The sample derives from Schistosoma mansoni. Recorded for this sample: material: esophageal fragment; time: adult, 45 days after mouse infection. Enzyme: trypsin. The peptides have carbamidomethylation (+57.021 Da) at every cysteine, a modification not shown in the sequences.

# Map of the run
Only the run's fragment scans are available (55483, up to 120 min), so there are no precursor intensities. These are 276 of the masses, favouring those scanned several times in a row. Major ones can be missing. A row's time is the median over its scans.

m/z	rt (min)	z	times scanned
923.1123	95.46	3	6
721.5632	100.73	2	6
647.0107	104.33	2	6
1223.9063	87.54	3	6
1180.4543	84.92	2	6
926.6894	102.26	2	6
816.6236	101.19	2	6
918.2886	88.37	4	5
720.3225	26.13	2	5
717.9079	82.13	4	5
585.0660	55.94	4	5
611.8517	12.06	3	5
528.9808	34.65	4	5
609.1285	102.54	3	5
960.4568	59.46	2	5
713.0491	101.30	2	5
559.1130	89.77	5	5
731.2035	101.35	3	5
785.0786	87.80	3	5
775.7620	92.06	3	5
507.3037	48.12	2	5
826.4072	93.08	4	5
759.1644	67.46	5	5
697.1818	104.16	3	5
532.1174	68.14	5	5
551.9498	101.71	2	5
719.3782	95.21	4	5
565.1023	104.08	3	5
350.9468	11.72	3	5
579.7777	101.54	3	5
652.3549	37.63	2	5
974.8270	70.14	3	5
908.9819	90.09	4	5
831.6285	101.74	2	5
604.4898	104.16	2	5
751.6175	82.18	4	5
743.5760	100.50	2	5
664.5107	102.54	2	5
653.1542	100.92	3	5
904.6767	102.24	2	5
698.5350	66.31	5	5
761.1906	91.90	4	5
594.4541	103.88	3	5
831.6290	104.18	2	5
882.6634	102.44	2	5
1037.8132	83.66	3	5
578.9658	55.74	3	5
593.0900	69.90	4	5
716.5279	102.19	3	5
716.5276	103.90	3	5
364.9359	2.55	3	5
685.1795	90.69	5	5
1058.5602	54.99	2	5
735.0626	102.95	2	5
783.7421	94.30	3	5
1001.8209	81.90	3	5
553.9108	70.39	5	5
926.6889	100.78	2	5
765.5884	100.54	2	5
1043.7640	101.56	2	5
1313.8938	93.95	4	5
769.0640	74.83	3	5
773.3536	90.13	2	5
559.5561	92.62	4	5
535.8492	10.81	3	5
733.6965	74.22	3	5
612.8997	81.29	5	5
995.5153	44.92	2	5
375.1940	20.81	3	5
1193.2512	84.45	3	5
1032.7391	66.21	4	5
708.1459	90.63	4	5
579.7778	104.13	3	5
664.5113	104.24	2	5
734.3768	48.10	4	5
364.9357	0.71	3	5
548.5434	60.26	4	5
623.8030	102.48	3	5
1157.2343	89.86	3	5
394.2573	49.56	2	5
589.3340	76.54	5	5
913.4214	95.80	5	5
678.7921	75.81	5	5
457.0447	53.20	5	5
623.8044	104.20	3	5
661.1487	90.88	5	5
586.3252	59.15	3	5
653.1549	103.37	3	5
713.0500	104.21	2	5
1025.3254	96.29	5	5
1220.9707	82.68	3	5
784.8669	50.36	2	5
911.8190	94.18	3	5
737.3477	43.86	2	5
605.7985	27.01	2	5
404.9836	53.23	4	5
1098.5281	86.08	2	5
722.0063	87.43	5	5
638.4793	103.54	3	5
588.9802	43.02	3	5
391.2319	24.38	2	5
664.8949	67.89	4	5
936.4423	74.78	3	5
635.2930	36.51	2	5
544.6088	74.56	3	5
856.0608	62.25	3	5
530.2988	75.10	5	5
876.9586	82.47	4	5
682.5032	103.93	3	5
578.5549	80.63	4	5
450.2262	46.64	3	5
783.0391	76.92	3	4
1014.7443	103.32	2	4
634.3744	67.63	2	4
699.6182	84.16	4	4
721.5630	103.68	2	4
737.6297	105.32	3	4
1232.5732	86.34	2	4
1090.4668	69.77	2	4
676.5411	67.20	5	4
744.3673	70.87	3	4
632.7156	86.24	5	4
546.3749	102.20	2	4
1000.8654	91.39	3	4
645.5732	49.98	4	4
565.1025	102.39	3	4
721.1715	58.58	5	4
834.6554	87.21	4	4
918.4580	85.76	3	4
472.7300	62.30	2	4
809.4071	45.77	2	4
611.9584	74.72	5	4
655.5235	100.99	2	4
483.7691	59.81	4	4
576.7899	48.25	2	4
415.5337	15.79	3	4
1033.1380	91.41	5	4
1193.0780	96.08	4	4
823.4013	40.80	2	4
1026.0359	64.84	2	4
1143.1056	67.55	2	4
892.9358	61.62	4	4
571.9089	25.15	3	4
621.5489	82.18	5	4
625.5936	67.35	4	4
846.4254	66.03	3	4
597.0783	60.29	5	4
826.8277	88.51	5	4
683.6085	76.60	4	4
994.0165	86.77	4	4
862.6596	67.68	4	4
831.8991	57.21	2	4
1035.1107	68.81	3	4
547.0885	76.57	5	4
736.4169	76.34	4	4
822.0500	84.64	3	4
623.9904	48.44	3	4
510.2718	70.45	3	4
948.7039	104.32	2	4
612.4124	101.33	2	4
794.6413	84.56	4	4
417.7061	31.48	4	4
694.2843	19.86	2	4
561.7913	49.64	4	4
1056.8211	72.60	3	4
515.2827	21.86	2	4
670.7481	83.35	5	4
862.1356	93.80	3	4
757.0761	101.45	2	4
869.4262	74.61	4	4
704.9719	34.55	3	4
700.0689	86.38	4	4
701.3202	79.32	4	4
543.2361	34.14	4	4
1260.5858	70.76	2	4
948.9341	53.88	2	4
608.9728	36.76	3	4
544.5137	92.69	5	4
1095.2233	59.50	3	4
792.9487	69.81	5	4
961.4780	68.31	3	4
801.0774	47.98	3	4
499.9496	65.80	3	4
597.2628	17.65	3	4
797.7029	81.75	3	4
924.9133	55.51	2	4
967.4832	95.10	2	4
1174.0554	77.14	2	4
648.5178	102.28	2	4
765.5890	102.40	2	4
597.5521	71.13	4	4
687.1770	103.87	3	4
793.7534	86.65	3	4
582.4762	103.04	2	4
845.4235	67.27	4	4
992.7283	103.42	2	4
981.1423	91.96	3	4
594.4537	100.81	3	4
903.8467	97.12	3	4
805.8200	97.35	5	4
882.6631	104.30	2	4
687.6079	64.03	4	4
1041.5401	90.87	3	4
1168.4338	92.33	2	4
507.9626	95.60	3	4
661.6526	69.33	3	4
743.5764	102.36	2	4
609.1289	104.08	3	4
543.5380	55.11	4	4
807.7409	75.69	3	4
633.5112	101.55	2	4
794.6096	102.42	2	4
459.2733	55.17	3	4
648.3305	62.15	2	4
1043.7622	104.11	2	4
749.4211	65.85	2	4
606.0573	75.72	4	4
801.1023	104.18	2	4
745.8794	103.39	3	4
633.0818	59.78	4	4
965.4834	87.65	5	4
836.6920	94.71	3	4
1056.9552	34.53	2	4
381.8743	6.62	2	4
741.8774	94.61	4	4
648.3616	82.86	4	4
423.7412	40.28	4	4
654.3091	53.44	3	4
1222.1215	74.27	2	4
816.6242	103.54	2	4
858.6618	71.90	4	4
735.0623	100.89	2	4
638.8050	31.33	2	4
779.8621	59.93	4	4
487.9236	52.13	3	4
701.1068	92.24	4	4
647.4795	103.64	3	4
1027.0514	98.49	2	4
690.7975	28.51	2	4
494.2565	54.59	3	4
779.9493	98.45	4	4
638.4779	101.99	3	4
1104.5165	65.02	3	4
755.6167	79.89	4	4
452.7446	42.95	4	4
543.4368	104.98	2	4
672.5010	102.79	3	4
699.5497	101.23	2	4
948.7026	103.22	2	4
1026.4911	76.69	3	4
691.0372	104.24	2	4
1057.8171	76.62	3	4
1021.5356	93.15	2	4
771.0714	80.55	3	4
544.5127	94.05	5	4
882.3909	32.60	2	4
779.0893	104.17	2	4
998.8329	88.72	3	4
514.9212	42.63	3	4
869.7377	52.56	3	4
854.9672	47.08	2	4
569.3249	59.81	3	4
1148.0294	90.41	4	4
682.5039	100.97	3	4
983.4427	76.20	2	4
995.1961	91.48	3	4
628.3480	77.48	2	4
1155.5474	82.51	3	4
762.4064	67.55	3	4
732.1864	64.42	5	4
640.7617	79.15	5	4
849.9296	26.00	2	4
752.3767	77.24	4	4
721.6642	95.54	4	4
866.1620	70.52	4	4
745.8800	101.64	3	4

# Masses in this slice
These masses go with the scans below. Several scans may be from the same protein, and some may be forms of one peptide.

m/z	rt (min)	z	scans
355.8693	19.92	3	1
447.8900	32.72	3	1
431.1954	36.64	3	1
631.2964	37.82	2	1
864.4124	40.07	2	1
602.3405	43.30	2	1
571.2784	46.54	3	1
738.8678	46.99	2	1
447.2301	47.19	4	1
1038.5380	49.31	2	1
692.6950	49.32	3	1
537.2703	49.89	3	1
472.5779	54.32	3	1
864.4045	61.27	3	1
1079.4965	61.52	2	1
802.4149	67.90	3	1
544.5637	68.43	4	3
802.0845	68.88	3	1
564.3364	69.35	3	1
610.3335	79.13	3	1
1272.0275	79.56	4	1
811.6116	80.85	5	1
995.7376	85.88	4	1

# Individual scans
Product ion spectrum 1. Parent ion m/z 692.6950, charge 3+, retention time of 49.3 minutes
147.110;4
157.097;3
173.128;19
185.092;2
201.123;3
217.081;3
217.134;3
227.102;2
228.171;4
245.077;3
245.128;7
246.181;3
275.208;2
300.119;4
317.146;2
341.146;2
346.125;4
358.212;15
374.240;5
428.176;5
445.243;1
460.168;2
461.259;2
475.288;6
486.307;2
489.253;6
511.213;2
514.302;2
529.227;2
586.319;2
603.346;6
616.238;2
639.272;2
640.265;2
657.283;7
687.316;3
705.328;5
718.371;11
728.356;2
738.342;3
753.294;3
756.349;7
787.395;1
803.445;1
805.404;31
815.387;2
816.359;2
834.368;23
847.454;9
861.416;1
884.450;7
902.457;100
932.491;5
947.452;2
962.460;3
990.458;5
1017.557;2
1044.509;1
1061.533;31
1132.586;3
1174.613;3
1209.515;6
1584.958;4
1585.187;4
Top candidate: VKPFLMSEEIPSDQTGAVK
Confidence: very high
Fragment matches: 902.457 y9; 805.404 y8; 1061.533 b9; 358.212 int PFL; 718.371 y7; 245.128 int PF; 884.450 y9-H2O; 489.253 int PFLM; 603.346 y6; 475.288 y5; 932.491 b8; 374.240 y4; 705.328 int PFLMSE; 428.176 int PSDQ; 228.171 b2; 300.119 int PSD; 147.110 y1; 346.125 int SEE; 217.134 int PF-CO; 157.097 int PS-CO; 217.081 int SE; 246.181 y2; 1174.613 b10; 728.356 b13-H2O^2; 185.092 int PS; 529.227 int PSDQT; 586.319 y6-NH3; 486.307 int KPFL; 803.445 b7; 787.395 y8-H2O; 1044.509 b9-NH3

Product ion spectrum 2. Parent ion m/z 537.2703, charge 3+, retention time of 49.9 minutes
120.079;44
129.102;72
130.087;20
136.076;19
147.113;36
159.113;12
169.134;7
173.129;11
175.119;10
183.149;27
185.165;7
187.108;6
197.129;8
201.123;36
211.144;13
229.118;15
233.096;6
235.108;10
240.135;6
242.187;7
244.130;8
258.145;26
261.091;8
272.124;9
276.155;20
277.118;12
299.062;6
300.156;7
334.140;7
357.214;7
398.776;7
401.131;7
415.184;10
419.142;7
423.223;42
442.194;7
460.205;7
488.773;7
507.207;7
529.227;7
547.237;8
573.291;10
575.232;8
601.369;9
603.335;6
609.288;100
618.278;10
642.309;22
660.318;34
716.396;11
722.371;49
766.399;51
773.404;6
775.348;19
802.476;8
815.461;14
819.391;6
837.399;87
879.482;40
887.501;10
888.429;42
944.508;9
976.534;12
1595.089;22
Top candidate: IKDTDSLDLADFEK
Confidence: very high
Fragment matches: 609.288 y5; 837.399 y7; 129.102 y1-H2O; 722.371 y6; 120.079 Imm-F; 423.223 y3; 888.429 b8; 201.123 int SL; 147.113 y1; 660.318 b6; 258.145 y2-H2O; 642.309 b6-H2O; 276.155 y2; 130.087 y1-NH3; 229.118 int LD; 277.118 int FE; 173.129 int SL-CO; 573.291 b5; 415.184 int DLAD; 244.130 int KD; 419.142 int DTDS; 357.214 b3; 242.187 b2; 460.205 int KDTD; 334.140 int ADF; 300.156 int DLA; 819.391 y7-H2O; 773.404 b7

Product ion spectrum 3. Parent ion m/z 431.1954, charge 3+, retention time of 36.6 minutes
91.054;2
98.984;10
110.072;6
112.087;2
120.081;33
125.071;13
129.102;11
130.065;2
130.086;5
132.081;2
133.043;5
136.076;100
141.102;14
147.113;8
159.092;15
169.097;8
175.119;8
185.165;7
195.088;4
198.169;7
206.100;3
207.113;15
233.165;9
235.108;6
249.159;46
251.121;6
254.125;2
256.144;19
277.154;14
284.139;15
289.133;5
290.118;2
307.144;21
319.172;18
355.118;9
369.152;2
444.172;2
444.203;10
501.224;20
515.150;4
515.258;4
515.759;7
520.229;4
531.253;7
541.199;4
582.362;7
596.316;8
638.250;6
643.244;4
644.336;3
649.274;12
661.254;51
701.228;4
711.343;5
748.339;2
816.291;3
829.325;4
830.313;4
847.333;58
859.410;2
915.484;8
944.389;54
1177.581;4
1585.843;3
Top candidate: LYAPWCGHCK
Confidence: very high
Fragment matches: 136.076 Imm-Y; 847.333 y6; 944.389 y7; 661.254 y5; 249.159 a2; 307.144 y2; 501.224 y4; 256.144 int PW-CO; 284.139 int PW; 159.092 Imm-W; 207.113 int YA-CO; 141.102 int AP-CO; 277.154 b2; 129.102 y1-H2O; 444.203 y3; 355.118 int CGH; 147.113 y1; 169.097 int AP; 110.072 Imm-H; 638.250 int PWCGH; 235.108 int YA; 130.086 y1-NH3; 289.133 y2-H2O; 133.043 Imm-C(cam); 515.150 int CGHC; 541.199 int WCGH; 195.088 int GH; 830.313 y6-NH3; 444.172 int PWC; 290.118 y2-NH3

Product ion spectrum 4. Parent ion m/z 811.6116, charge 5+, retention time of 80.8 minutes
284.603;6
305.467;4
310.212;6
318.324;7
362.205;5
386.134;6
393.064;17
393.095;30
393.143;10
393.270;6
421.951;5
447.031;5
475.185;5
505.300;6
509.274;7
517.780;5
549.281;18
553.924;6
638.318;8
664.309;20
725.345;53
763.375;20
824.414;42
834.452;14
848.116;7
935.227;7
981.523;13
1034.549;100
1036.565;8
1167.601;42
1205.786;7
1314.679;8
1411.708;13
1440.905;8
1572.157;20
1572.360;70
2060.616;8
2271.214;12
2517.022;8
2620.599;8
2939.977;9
Top candidate: NFDENRVEYTGGTLENLKHFIQVESVPLVSEFSQK
Confidence: low
Fragment matches: 1034.549 y9; 725.345 y6; 824.414 y7; 638.318 y5; 509.274 y4; 362.205 y3; 517.780 y9^2
Likely interfering peptide: VLPFWFDTISASIK (2+), giving 310.212 b3; 505.300 y5; 834.452 y8; 981.523 y9; 1167.601 y10; 1314.679 y11

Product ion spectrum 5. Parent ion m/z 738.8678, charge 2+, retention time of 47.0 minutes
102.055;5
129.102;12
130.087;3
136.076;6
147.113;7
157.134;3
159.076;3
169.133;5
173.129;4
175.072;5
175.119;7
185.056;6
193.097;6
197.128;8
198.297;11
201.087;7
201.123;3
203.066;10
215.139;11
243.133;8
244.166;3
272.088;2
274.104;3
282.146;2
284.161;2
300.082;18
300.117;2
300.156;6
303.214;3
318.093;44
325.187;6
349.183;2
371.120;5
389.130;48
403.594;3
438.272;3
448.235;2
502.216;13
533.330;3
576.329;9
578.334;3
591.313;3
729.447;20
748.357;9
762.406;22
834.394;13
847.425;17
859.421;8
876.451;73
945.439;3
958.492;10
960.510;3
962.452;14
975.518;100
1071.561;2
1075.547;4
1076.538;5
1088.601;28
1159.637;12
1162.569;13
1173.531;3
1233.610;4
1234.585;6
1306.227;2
Top candidate: DSDAIVNWCLRK
Confidence: very high
Fragment matches: 975.518 y7; 876.451 y6; 389.130 b4; 318.093 b3; 1088.601 y8; 762.406 y5; 300.082 b3-H2O; 502.216 b5; 129.102 y1-H2O; 1159.637 y9; 958.492 y7-NH3; 203.066 b2; 576.329 y4; 859.421 y6-NH3; 147.113 y1; 300.156 int DAI; 185.056 b2-H2O; 175.072 a2; 371.120 b4-H2O; 130.087 y1-NH3; 303.214 y2; 274.104 int SDA

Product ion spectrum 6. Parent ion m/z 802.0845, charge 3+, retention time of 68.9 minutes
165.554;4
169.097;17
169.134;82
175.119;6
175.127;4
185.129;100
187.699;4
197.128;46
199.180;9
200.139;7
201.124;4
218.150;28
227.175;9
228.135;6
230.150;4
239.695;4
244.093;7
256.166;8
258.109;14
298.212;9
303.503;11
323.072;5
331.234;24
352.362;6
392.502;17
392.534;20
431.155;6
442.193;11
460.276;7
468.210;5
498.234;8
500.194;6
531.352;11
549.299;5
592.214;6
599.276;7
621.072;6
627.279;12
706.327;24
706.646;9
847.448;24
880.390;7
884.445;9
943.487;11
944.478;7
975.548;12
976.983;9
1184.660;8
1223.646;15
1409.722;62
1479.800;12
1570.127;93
Top candidate: ALAPVWDELGETFKNSDTVIAK
Confidence: high
Fragment matches: 185.129 b2; 1409.722 y13; 218.150 y2; 331.234 y3; 847.448 y8; 975.548 y9; 627.279 int PVWDE; 531.352 y5; 976.983 y17^2; 498.234 int PVWD; 256.166 b3; 200.139 y2-H2O; 431.155 int WDE; 201.124 y2-NH3

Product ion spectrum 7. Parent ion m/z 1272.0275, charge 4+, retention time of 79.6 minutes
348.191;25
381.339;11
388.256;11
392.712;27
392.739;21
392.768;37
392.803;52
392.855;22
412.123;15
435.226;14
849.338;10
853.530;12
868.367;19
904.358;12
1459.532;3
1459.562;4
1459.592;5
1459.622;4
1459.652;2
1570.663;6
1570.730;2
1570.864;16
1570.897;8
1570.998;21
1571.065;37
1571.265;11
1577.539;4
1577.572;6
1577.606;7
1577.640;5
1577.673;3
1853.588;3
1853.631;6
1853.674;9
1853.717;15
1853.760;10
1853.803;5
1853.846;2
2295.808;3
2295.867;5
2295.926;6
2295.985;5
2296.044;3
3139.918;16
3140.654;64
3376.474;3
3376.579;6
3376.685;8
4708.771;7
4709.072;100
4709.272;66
Top candidate: none found

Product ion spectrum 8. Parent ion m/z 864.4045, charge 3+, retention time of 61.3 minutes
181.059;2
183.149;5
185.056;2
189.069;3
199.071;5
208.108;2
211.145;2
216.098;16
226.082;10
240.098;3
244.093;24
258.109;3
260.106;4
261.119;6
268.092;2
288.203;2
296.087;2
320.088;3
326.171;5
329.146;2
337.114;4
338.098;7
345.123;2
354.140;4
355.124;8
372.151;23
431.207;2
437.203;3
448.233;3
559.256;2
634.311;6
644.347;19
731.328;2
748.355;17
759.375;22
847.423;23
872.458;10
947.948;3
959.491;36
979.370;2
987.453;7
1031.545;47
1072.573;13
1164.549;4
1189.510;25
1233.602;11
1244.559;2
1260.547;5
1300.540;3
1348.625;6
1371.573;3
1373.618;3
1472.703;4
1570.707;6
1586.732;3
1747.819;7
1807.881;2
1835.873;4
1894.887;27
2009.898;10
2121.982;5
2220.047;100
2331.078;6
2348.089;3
Top candidate: NEQPIDFGGERDSDAIVNWCLR
Confidence: very high
Fragment matches: 2220.047 y19; 1031.545 y8; 1894.887 y16; 244.093 b2; 847.423 y6; 372.151 b3; 748.355 y5; 216.098 a2; 1233.602 y10; 226.082 b2-H2O; 2009.898 y17; 355.124 b3-NH3; 1747.819 y15; 2331.078 y20-NH3; 1348.625 y11; 634.311 y4; 326.171 int PID; 183.149 int PI-CO; 354.140 b3-H2O; 448.233 y3; 240.098 int EQ-H2O; 2348.089 y20; 947.948 y16^2; 258.109 int EQ; 731.328 y5-NH3; 431.207 y3-NH3; 288.203 y2; 211.145 int PI

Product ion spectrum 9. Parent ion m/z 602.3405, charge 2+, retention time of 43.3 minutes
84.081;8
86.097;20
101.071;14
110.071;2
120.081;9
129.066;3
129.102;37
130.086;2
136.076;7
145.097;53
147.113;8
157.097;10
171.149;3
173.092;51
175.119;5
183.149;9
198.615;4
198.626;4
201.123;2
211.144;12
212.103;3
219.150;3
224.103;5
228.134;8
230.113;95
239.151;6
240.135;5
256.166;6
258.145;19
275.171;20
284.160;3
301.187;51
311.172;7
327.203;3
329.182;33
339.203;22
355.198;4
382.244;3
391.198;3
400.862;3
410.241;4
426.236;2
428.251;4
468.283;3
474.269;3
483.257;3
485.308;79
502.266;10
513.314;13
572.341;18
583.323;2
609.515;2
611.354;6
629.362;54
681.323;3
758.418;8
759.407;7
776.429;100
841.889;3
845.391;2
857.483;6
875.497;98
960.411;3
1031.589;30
Top candidate: TAGVVFGSPIQK
Confidence: very high
Fragment matches: 776.429 y7; 875.497 y8; 230.113 b3; 485.308 y4; 629.362 y6; 145.097 a2; 301.187 a4; 173.092 b2; 129.102 y1-H2O; 329.182 b4; 1031.589 y10; 339.203 int PIQ; 86.097 Imm-L/I; 275.171 y2; 258.145 y2-NH3; 572.341 y5; 101.071 Imm-Q; 211.144 int PI; 157.097 int GV; 183.149 int PI-CO; 120.081 Imm-F; 228.134 int AGV; 758.418 y7-H2O; 147.113 y1; 84.081 Imm-K-NH3; 311.172 b4-H2O; 759.407 y7-NH3; 611.354 y6-H2O; 857.483 y8-H2O; 256.166 int GVV; 410.241 b5-H2O; 428.251 b5; 355.198 int GSPI; 212.103 b3-H2O; 391.198 int VFGS; 468.283 y4-NH3; 327.203 int AGVV; 129.066 int AG; 130.086 y1-NH3; 426.236 int SPIQ

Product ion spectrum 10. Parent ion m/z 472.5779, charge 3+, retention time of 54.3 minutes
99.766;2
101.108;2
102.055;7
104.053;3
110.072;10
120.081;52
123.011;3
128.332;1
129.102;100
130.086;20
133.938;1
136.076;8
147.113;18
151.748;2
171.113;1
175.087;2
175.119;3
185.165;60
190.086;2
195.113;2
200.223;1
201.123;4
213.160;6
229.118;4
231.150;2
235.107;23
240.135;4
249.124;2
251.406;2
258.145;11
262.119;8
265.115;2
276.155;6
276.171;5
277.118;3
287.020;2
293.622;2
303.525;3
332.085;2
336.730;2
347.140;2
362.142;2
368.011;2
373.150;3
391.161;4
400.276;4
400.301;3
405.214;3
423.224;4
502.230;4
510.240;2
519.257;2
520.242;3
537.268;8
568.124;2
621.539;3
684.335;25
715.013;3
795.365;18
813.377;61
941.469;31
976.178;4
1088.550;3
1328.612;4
Top candidate: VIDFKEFNFEK
Confidence: very high
Fragment matches: 129.102 y1-H2O; 813.377 y6; 185.165 a2; 120.081 Imm-F; 941.469 y7; 684.335 y5; 130.086 y1-NH3; 147.113 y1; 795.365 y6-H2O; 258.145 y2-H2O; 262.119 int FN; 537.268 y4; 102.055 Imm-E; 276.155 y2; 213.160 b2; 276.171 int FK; 391.161 int EFN; 423.224 y3; 229.118 int ID; 201.123 int ID-CO; 277.118 int EF; 405.214 y3-H2O; 520.242 y4-NH3; 1088.550 y8; 373.150 int EFN-H2O; 101.108 Imm-K; 519.257 y4-H2O; 249.124 int EF-CO

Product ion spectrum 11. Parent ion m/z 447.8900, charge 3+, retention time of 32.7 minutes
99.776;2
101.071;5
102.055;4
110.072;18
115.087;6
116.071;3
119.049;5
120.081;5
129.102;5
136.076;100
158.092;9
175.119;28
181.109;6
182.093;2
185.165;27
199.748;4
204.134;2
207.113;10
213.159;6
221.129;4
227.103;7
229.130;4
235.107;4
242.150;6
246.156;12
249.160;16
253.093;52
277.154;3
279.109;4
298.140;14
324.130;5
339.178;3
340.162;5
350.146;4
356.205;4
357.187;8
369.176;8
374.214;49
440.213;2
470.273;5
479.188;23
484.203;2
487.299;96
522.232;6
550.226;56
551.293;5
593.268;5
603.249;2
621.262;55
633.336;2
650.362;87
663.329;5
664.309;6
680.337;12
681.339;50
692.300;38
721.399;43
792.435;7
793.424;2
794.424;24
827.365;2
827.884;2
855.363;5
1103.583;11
Top candidate: HDPEAAAYLQAR
Confidence: very high
Fragment matches: 136.076 Imm-Y; 487.299 y4; 650.362 y5; 550.226 b5; 621.262 b6; 253.093 b2; 374.214 y3; 721.399 y6; 692.300 b7; 175.119 y1; 479.188 b4; 110.072 Imm-H; 249.160 int YL-CO; 298.140 int PEA; 246.156 y2; 207.113 int AY-CO; 158.092 y1-NH3; 357.187 y3-NH3; 369.176 int PEAA; 792.435 y7; 227.103 int PE; 522.232 a5; 664.309 a7; 242.150 int LQ; 593.268 a6; 855.363 b8; 470.273 y4-NH3; 101.071 Imm-Q; 102.055 Imm-E; 235.107 int AY; 229.130 y2-NH3; 350.146 b3; 356.205 y3-H2O; 277.154 int YL; 827.365 a8; 603.249 b6-H2O; 440.213 int PEAAA; 633.336 y5-NH3

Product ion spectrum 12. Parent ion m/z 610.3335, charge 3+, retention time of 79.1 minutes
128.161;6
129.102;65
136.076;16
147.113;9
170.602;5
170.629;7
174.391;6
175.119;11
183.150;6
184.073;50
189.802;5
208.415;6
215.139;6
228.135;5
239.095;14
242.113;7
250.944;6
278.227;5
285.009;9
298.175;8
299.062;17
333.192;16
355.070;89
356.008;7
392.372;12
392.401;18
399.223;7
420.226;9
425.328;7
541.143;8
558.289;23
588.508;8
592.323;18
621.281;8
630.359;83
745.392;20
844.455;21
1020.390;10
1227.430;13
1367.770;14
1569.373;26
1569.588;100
Top candidate: TSAANILNSLVDPISWK
Confidence: high
Fragment matches: 630.359 y5; 129.102 y1-H2O; 558.289 b6; 844.455 y7; 745.392 y6; 333.192 y2; 1367.770 y12-NH3; 420.226 y3; 147.113 y1; 298.175 int PIS; 242.113 b3-H2O

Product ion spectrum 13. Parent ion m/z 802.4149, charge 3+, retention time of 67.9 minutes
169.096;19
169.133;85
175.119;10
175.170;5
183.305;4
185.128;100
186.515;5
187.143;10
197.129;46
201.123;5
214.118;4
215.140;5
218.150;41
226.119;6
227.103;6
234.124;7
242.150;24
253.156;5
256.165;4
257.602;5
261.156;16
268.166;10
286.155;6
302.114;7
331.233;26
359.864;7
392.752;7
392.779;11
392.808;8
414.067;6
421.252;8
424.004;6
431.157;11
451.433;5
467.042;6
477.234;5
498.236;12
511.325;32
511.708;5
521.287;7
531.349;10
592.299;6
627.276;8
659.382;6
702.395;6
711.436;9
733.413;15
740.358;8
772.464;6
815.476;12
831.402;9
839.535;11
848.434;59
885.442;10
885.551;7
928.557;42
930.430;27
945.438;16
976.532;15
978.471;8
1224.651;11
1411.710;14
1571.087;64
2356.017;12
Against scan 6, the neutral mass is about 0.99 Da heavier. The peaks in common include scan 6's b2, b3, y2, y3 and y5. Shifted by that mass: that scan's y8 to 848.434, y9 to 976.532.
Top candidate: ALAPVWDELGETFKN(deam)SDTVIAK
Confidence: high
Fragment matches: 185.128 b2; 848.434 y8; 218.150 y2; 331.233 y3; 733.413 y7; 976.532 y9; 498.236 int PVWD; 1224.651 y11; 431.157 int WDE; 268.166 int APV; 531.349 y5; 831.402 y8-NH3; 627.276 int PVWDE; 740.358 int PVWDEL; 201.123 y2-NH3; 256.165 b3

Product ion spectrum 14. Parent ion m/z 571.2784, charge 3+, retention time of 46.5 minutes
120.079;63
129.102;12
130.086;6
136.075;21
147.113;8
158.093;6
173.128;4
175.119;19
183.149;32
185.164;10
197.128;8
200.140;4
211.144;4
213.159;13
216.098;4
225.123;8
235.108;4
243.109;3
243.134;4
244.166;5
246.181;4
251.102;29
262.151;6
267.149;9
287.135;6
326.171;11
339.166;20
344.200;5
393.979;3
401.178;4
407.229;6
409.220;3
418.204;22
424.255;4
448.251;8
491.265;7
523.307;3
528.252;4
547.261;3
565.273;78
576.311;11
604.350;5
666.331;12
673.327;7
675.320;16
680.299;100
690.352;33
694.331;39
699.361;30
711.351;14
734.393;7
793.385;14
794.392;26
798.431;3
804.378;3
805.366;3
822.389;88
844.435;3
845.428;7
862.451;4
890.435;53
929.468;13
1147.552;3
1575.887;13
Top candidate: FFRNEQPIDFGGER
Confidence: very high
Fragment matches: 680.299 y6; 822.389 b6; 565.273 y5; 120.079 Imm-F; 890.435 y8; 694.331 b5; 183.149 int PI-CO; 794.392 a6; 418.204 y4; 175.119 y1; 793.385 y7; 666.331 a5; 326.171 int PID; 267.149 a2; 287.135 y2-NH3; 158.093 y1-NH3; 528.252 int RNEQ; 401.178 y4-NH3; 211.144 int PI; 805.366 b6-NH3; 547.261 y5-H2O; 1147.552 b9; 804.378 b6-H2O

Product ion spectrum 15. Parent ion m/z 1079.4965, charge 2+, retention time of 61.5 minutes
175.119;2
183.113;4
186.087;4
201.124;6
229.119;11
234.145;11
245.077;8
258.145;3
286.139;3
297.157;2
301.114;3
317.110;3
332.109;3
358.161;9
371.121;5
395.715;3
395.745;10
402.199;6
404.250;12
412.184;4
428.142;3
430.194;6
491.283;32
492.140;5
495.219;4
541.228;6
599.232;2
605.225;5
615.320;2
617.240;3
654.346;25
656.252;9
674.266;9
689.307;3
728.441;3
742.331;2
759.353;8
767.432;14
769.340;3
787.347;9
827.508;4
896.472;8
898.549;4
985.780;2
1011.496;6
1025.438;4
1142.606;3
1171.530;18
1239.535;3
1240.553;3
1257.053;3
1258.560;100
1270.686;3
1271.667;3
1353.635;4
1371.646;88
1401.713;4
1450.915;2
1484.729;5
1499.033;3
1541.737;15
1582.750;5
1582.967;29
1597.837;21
Top candidate: LDESGDGIISCDELYSGLSK
Confidence: very high
Fragment matches: 1258.560 y11; 1371.646 y12; 491.283 y5; 654.346 y6; 1171.530 y10; 767.432 y7; 404.250 y4; 229.119 b2; 234.145 y2; 674.266 b7; 358.161 b3; 787.347 b8; 656.252 b7-H2O; 759.353 a8; 245.077 int DE; 896.472 y8; 1011.496 y9; 201.124 a2; 492.140 int SCDE; 1484.729 y13; 1353.635 y12-H2O; 617.240 b6; 1240.553 y11-H2O; 332.109 int DES; 317.110 int SGDG; 258.145 int SGL; 286.139 int DGI; 769.340 b8-H2O; 599.232 b6-H2O
Likely interfering peptide: NADMEPVMQEDAVQIAAVAR (2+), giving 175.119 y1; 186.087 b2; 301.114 b3; 728.441 y7; 827.508 y8; 898.549 y9; 1401.713 y13; 1597.837 y15

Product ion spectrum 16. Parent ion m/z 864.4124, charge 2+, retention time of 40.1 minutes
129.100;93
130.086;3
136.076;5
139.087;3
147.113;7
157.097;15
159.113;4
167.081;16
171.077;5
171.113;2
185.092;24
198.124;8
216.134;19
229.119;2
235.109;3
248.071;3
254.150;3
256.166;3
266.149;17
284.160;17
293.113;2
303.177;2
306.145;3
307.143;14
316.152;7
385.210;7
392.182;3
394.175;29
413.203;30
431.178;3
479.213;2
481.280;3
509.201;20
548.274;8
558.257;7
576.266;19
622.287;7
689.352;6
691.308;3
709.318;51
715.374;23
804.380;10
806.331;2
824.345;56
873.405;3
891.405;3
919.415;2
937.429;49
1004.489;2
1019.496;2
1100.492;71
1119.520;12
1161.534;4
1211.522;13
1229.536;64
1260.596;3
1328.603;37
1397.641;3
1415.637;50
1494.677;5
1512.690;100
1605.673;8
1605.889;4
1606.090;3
Top candidate: SKPSVEYIDSLDSCK
Confidence: very high
Fragment matches: 1512.690 y13; 1100.492 y9; 1229.536 y10; 824.345 y7; 709.318 y6; 1415.637 y12; 937.429 y8; 1328.603 y11; 413.203 int PSVE; 394.175 y3; 185.092 int PS; 509.201 y4; 216.134 b2; 576.266 int PSVEY; 284.160 int PSV; 266.149 int PSV-H2O; 167.081 int PS-H2O; 157.097 int PS-CO; 307.143 y2; 1211.522 y10-H2O; 198.124 b2-H2O; 622.287 y5; 316.152 int SVE; 147.113 y1; 689.352 int PSVEYI; 136.076 Imm-Y; 1494.677 y13-H2O; 248.071 int SC; 130.086 y1-NH3; 431.178 int DSLD; 392.182 int VEY; 691.308 y6-H2O; 481.280 b5-H2O; 919.415 y8-H2O; 479.213 int SVEY; 293.113 int EY; 1019.496 b9; 229.119 int VE; 806.331 y7-H2O

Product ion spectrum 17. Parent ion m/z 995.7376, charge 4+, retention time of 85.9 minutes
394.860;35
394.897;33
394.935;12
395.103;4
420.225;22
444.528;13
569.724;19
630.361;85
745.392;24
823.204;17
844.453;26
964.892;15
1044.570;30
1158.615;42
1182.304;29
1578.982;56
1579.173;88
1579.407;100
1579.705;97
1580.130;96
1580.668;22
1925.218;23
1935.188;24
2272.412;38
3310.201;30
Compared with scan 12, the neutral mass is about 2150.94 Da heavier. Recurring here: scan 12's y3, y5, y6 and y7.
Top candidate: CESSVGKDNSFCYYVGGLKTSAANILNSLVDPISWK
Confidence: low
Fragment matches: 630.361 y5; 1158.615 y10; 1044.570 y9; 844.453 y7; 745.392 y6; 420.225 y3

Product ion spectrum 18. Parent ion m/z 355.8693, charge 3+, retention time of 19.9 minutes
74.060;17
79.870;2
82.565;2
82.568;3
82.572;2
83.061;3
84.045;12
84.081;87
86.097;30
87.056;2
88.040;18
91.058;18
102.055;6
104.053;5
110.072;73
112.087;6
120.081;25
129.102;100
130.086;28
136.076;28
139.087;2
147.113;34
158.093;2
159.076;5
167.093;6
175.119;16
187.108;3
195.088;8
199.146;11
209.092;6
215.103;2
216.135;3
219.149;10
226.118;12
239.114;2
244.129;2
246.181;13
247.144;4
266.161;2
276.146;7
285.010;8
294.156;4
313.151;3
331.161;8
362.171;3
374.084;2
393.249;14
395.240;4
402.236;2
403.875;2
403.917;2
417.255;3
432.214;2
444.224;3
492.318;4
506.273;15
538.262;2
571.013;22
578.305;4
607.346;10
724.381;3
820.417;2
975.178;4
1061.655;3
Top candidate: DKSKDVFVK
Confidence: very high
Fragment matches: 129.102 y1-H2O; 84.081 Imm-K-NH3; 147.113 y1; 130.086 y1-NH3; 120.081 Imm-F; 88.040 a1; 74.060 y1^2; 393.249 y3; 246.181 y2; 226.118 b2-H2O; 607.346 y5; 331.161 b3; 492.318 y4; 362.171 int DVF; 313.151 b3-H2O; 216.135 a2; 820.417 b7; 244.129 b2

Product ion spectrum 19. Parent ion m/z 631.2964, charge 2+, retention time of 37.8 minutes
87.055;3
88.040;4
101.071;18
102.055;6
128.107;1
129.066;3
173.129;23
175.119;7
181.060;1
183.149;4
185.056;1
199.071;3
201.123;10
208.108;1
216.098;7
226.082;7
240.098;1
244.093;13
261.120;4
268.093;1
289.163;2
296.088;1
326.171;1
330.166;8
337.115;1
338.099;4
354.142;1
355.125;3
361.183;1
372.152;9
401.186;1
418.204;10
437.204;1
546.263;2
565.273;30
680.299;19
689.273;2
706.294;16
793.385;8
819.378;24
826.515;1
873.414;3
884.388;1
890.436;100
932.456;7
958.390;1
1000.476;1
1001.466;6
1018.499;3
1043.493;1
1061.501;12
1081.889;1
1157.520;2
Compared with scan 14, this peptide measures about 450.24 Da lighter. Shared peaks include scan 14's y1, y4, y5, y6, y7 and y8. Moved by the same mass: scan 14's b5 to 244.093 (b2 here), b6 to 372.152 (b3 here).
Top candidate: NEQPIDFGGER
Confidence: very high
Fragment matches: 890.436 y8; 565.273 y5; 680.299 y6; 101.071 Imm-Q; 244.093 b2; 418.204 y4; 372.152 b3; 793.385 y7; 216.098 a2; 175.119 y1; 226.082 b2-H2O; 1001.466 y9-NH3; 102.055 Imm-E; 88.040 Imm-D; 355.125 b3-NH3; 873.414 y8-NH3; 87.055 a1; 1018.499 y9; 1000.476 y9-H2O; 437.204 y8-NH3^2; 326.171 int PID; 361.183 y3; 354.142 b3-H2O
Likely interfering peptide: SIEIICQENR (2+), giving 201.123 b2; 289.163 y2; 330.166 b3; 546.263 y4; 706.294 y5; 819.378 y6; 932.456 y7; 1061.501 y8

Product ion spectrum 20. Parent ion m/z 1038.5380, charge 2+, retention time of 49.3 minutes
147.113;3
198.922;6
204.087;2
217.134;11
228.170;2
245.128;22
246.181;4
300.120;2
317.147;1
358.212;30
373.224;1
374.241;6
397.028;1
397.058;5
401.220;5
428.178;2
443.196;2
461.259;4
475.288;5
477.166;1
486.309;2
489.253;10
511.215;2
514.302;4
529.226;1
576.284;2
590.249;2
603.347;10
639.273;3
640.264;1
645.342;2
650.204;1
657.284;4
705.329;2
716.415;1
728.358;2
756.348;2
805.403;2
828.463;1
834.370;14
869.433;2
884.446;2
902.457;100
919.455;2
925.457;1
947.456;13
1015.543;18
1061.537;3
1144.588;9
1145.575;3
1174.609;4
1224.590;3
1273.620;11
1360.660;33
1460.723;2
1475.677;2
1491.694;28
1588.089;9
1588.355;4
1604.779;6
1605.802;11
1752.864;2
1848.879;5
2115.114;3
Same neutral mass as scan 1, in a different charge state and at about the same time. Shared peaks include that scan's b10, y1, y2, y4, y5, y6, y8 and y9.
Top candidate: VKPFLMSEEIPSDQTGAVK
Confidence: very high
Fragment matches: 902.457 y9; 1360.660 y13; 358.212 int PFL; 1491.694 y14; 245.128 int PF; 1015.543 y10; 217.134 int PF-CO; 1273.620 y12; 603.347 y6; 489.253 int PFLM; 1144.588 y11; 1604.779 y15; 374.241 y4; 475.288 y5; 1174.609 b10; 246.181 y2; 147.113 y1; 1061.537 b9; 428.178 int PSDQ; 228.170 b2; 705.329 int PFLMSE; 576.284 int PFLMS; 805.403 y8; 884.446 y9-H2O; 486.309 int KPFL; 728.358 b13-H2O^2; 300.120 int PSD; 529.226 int PSDQT; 477.166 int MSEE; 716.415 b6; 373.224 int KPF

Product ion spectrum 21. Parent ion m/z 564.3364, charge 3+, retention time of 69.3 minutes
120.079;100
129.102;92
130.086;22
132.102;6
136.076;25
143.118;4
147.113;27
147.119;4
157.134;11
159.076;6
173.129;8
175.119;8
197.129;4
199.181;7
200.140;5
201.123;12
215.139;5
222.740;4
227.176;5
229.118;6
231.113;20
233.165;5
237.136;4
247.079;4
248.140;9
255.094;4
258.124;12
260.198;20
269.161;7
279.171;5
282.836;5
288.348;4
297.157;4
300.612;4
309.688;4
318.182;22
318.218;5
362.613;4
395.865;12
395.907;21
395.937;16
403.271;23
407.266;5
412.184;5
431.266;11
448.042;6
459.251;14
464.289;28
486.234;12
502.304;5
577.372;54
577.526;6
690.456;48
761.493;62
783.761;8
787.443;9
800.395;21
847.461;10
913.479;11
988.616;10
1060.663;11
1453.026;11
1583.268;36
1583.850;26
Top candidate: QFIDKANIAILGFIK
Confidence: very high
Fragment matches: 120.079 Imm-F; 129.102 y1-H2O; 761.493 y7; 577.372 y5; 690.456 y6; 464.289 y4; 147.113 y1; 318.182 int LGF; 130.086 y1-NH3; 800.395 b7-NH3; 260.198 y2; 486.234 b4-H2O; 201.123 int ID-CO; 258.124 b2-H2O; 913.479 b8-NH3; 431.266 int ILGF; 988.616 y9; 248.140 a2; 199.181 int IL-CO; 229.118 int ID; 407.266 y3; 200.140 int KA; 227.176 int IL

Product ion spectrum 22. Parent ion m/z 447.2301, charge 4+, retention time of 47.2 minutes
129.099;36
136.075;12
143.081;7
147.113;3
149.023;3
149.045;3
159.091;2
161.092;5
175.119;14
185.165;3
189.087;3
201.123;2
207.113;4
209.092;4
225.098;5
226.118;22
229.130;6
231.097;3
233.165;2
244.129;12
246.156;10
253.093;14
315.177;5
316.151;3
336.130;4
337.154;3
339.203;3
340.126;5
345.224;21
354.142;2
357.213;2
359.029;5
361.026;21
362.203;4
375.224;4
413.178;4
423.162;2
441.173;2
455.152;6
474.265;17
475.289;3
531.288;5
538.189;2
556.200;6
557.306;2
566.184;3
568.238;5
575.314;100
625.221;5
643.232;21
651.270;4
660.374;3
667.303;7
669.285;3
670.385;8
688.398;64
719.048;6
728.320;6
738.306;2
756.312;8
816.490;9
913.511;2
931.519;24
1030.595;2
Top candidate: STDHSDLVDKLTEVAR
Confidence: very high
Fragment matches: 575.314 y5; 688.398 y6; 931.519 y8; 643.232 b6; 345.224 y3; 474.265 y4; 175.119 y1; 253.093 int DH; 244.129 int DK; 246.156 y2; 816.490 y7; 756.312 b7; 670.385 y6-H2O; 455.152 int DHSD; 728.320 a7; 229.130 y2-NH3; 340.126 int DHS; 161.092 a2; 225.098 int HS; 625.221 b6-H2O; 336.130 int TDH-H2O; 413.178 a4; 231.097 int TE; 189.087 b2; 316.151 int SDL; 738.306 b7-H2O; 1030.595 y9; 913.511 y8-H2O; 357.213 int DKL; 557.306 y5-H2O; 441.173 b4; 423.162 b4-H2O; 354.142 int TDH

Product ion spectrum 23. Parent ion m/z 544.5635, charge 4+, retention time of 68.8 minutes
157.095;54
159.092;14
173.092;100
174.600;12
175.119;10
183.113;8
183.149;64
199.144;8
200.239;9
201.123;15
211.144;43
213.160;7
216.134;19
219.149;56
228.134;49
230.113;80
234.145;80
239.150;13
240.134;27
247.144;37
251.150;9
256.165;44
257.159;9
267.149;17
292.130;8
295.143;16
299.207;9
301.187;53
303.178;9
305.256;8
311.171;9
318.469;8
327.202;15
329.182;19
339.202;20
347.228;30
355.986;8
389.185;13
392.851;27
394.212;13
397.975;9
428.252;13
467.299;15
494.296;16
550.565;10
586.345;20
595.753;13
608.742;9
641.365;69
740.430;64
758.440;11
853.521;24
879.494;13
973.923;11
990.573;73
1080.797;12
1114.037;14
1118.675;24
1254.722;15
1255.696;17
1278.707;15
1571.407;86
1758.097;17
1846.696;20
Relative to scan 9, the neutral mass is about 971.56 Da heavier. Shared peaks include scan 9's b2, b3, b4 and b5. Moved by the same mass: that scan's y1 to 1118.675 (y9 here).
Top candidate: TAGVVFGSPIQKHIVFFLSK
Confidence: very high
Fragment matches: 173.092 b2; 230.113 b3; 234.145 y2; 990.573 y8; 641.365 y5; 740.430 y6; 301.187 a4; 228.134 int AGV; 256.165 int GVV; 347.228 y3; 853.521 y7; 1118.675 y9; 339.202 int PIQ; 216.134 y2-H2O; 329.182 b4; 494.296 y4; 467.299 int PIQK; 327.202 int AGVV; 428.252 b5; 394.212 int VFF; 389.185 int FGSP; 311.171 b4-H2O; 292.130 int FGS

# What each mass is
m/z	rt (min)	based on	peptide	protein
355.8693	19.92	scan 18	DKSKDVFVK	Protein disulfide-isomerase (G4LYC3)
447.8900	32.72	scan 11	HDPEAAAYLQAR	Mesencephalic astrocyte-derived neurotrophic factor homolog (G4VJE7)
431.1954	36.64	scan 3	LYAPWCGHCK	Protein disulfide-isomerase (G4LYC3)
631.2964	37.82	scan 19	NEQPIDFGGER	Protein disulfide-isomerase (G4LYC3)
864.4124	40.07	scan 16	SKPSVEYIDSLDSCK	Protein disulfide-isomerase (G4LYC3)
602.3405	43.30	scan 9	TAGVVFGSPIQK	Protein disulfide-isomerase (G4LYC3)
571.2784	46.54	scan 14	FFRNEQPIDFGGER	Protein disulfide-isomerase (G4LYC3)
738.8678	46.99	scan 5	DSDAIVNWCLRK	Protein disulfide-isomerase (G4LYC3)
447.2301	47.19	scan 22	STDHSDLVDKLTEVAR	Protein disulfide-isomerase (G4LYC3)
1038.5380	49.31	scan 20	VKPFLMSEEIPSDQTGAVK	Protein disulfide-isomerase (G4LYC3)
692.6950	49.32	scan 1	VKPFLMSEEIPSDQTGAVK	Protein disulfide-isomerase (G4LYC3)
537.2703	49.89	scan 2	IKDTDSLDLADFEK	Protein disulfide-isomerase (G4LYC3)
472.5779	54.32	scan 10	VIDFKEFNFEK	Mesencephalic astrocyte-derived neurotrophic factor homolog (G4VJE7)
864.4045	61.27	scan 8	NEQPIDFGGERDSDAIVNWCLR	Protein disulfide-isomerase (G4LYC3)
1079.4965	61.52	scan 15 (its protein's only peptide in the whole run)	LDESGDGIISCDELYSGLSK	Putative polcalcin Che a 3 (Calcium-binding pollen allergen Che a 3) (G4VPD9) (rests on one peptide)
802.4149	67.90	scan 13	ALAPVWDELGETFKN(deam)SDTVIAK	Protein disulfide-isomerase (G4LYC3)
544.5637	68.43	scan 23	TAGVVFGSPIQKHIVFFLSK	Protein disulfide-isomerase (G4LYC3)
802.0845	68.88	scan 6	ALAPVWDELGETFKNSDTVIAK	Protein disulfide-isomerase (G4LYC3)
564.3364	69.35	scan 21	QFIDKANIAILGFIK	Protein disulfide-isomerase (G4LYC3)
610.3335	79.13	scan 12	TSAANILNSLVDPISWK	Mesencephalic astrocyte-derived neurotrophic factor homolog (G4VJE7)
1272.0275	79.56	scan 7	not assigned	-
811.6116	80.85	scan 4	NFDENRVEYTGGTLENLKHFIQVESVPLVSEFSQK (uncertain)	Protein disulfide-isomerase (G4LYC3), if the peptide is right
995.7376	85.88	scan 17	CESSVGKDNSFCYYVGGLKTSAANILNSLVDPISWK (uncertain)	Mesencephalic astrocyte-derived neurotrophic factor homolog (G4VJE7), if the peptide is right

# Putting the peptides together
- Scans 1, 2, 3, 5, 6, 8, 9, 13, 14, 16, 18, 19, 20, 21, 22 and 23: 14 peptides of Protein disulfide-isomerase (G4LYC3). These scans cover residues 103-170, 240-275, 346-364 and 377-417 of its 482 residues. Scan 4 may belong here too.
- Scans 10, 11 and 12: 3 peptides of Mesencephalic astrocyte-derived neurotrophic factor homolog (G4VJE7). These scans cover residues 81-97, 122-132 and 169-180 of its 183 residues. Scan 17 may belong here too.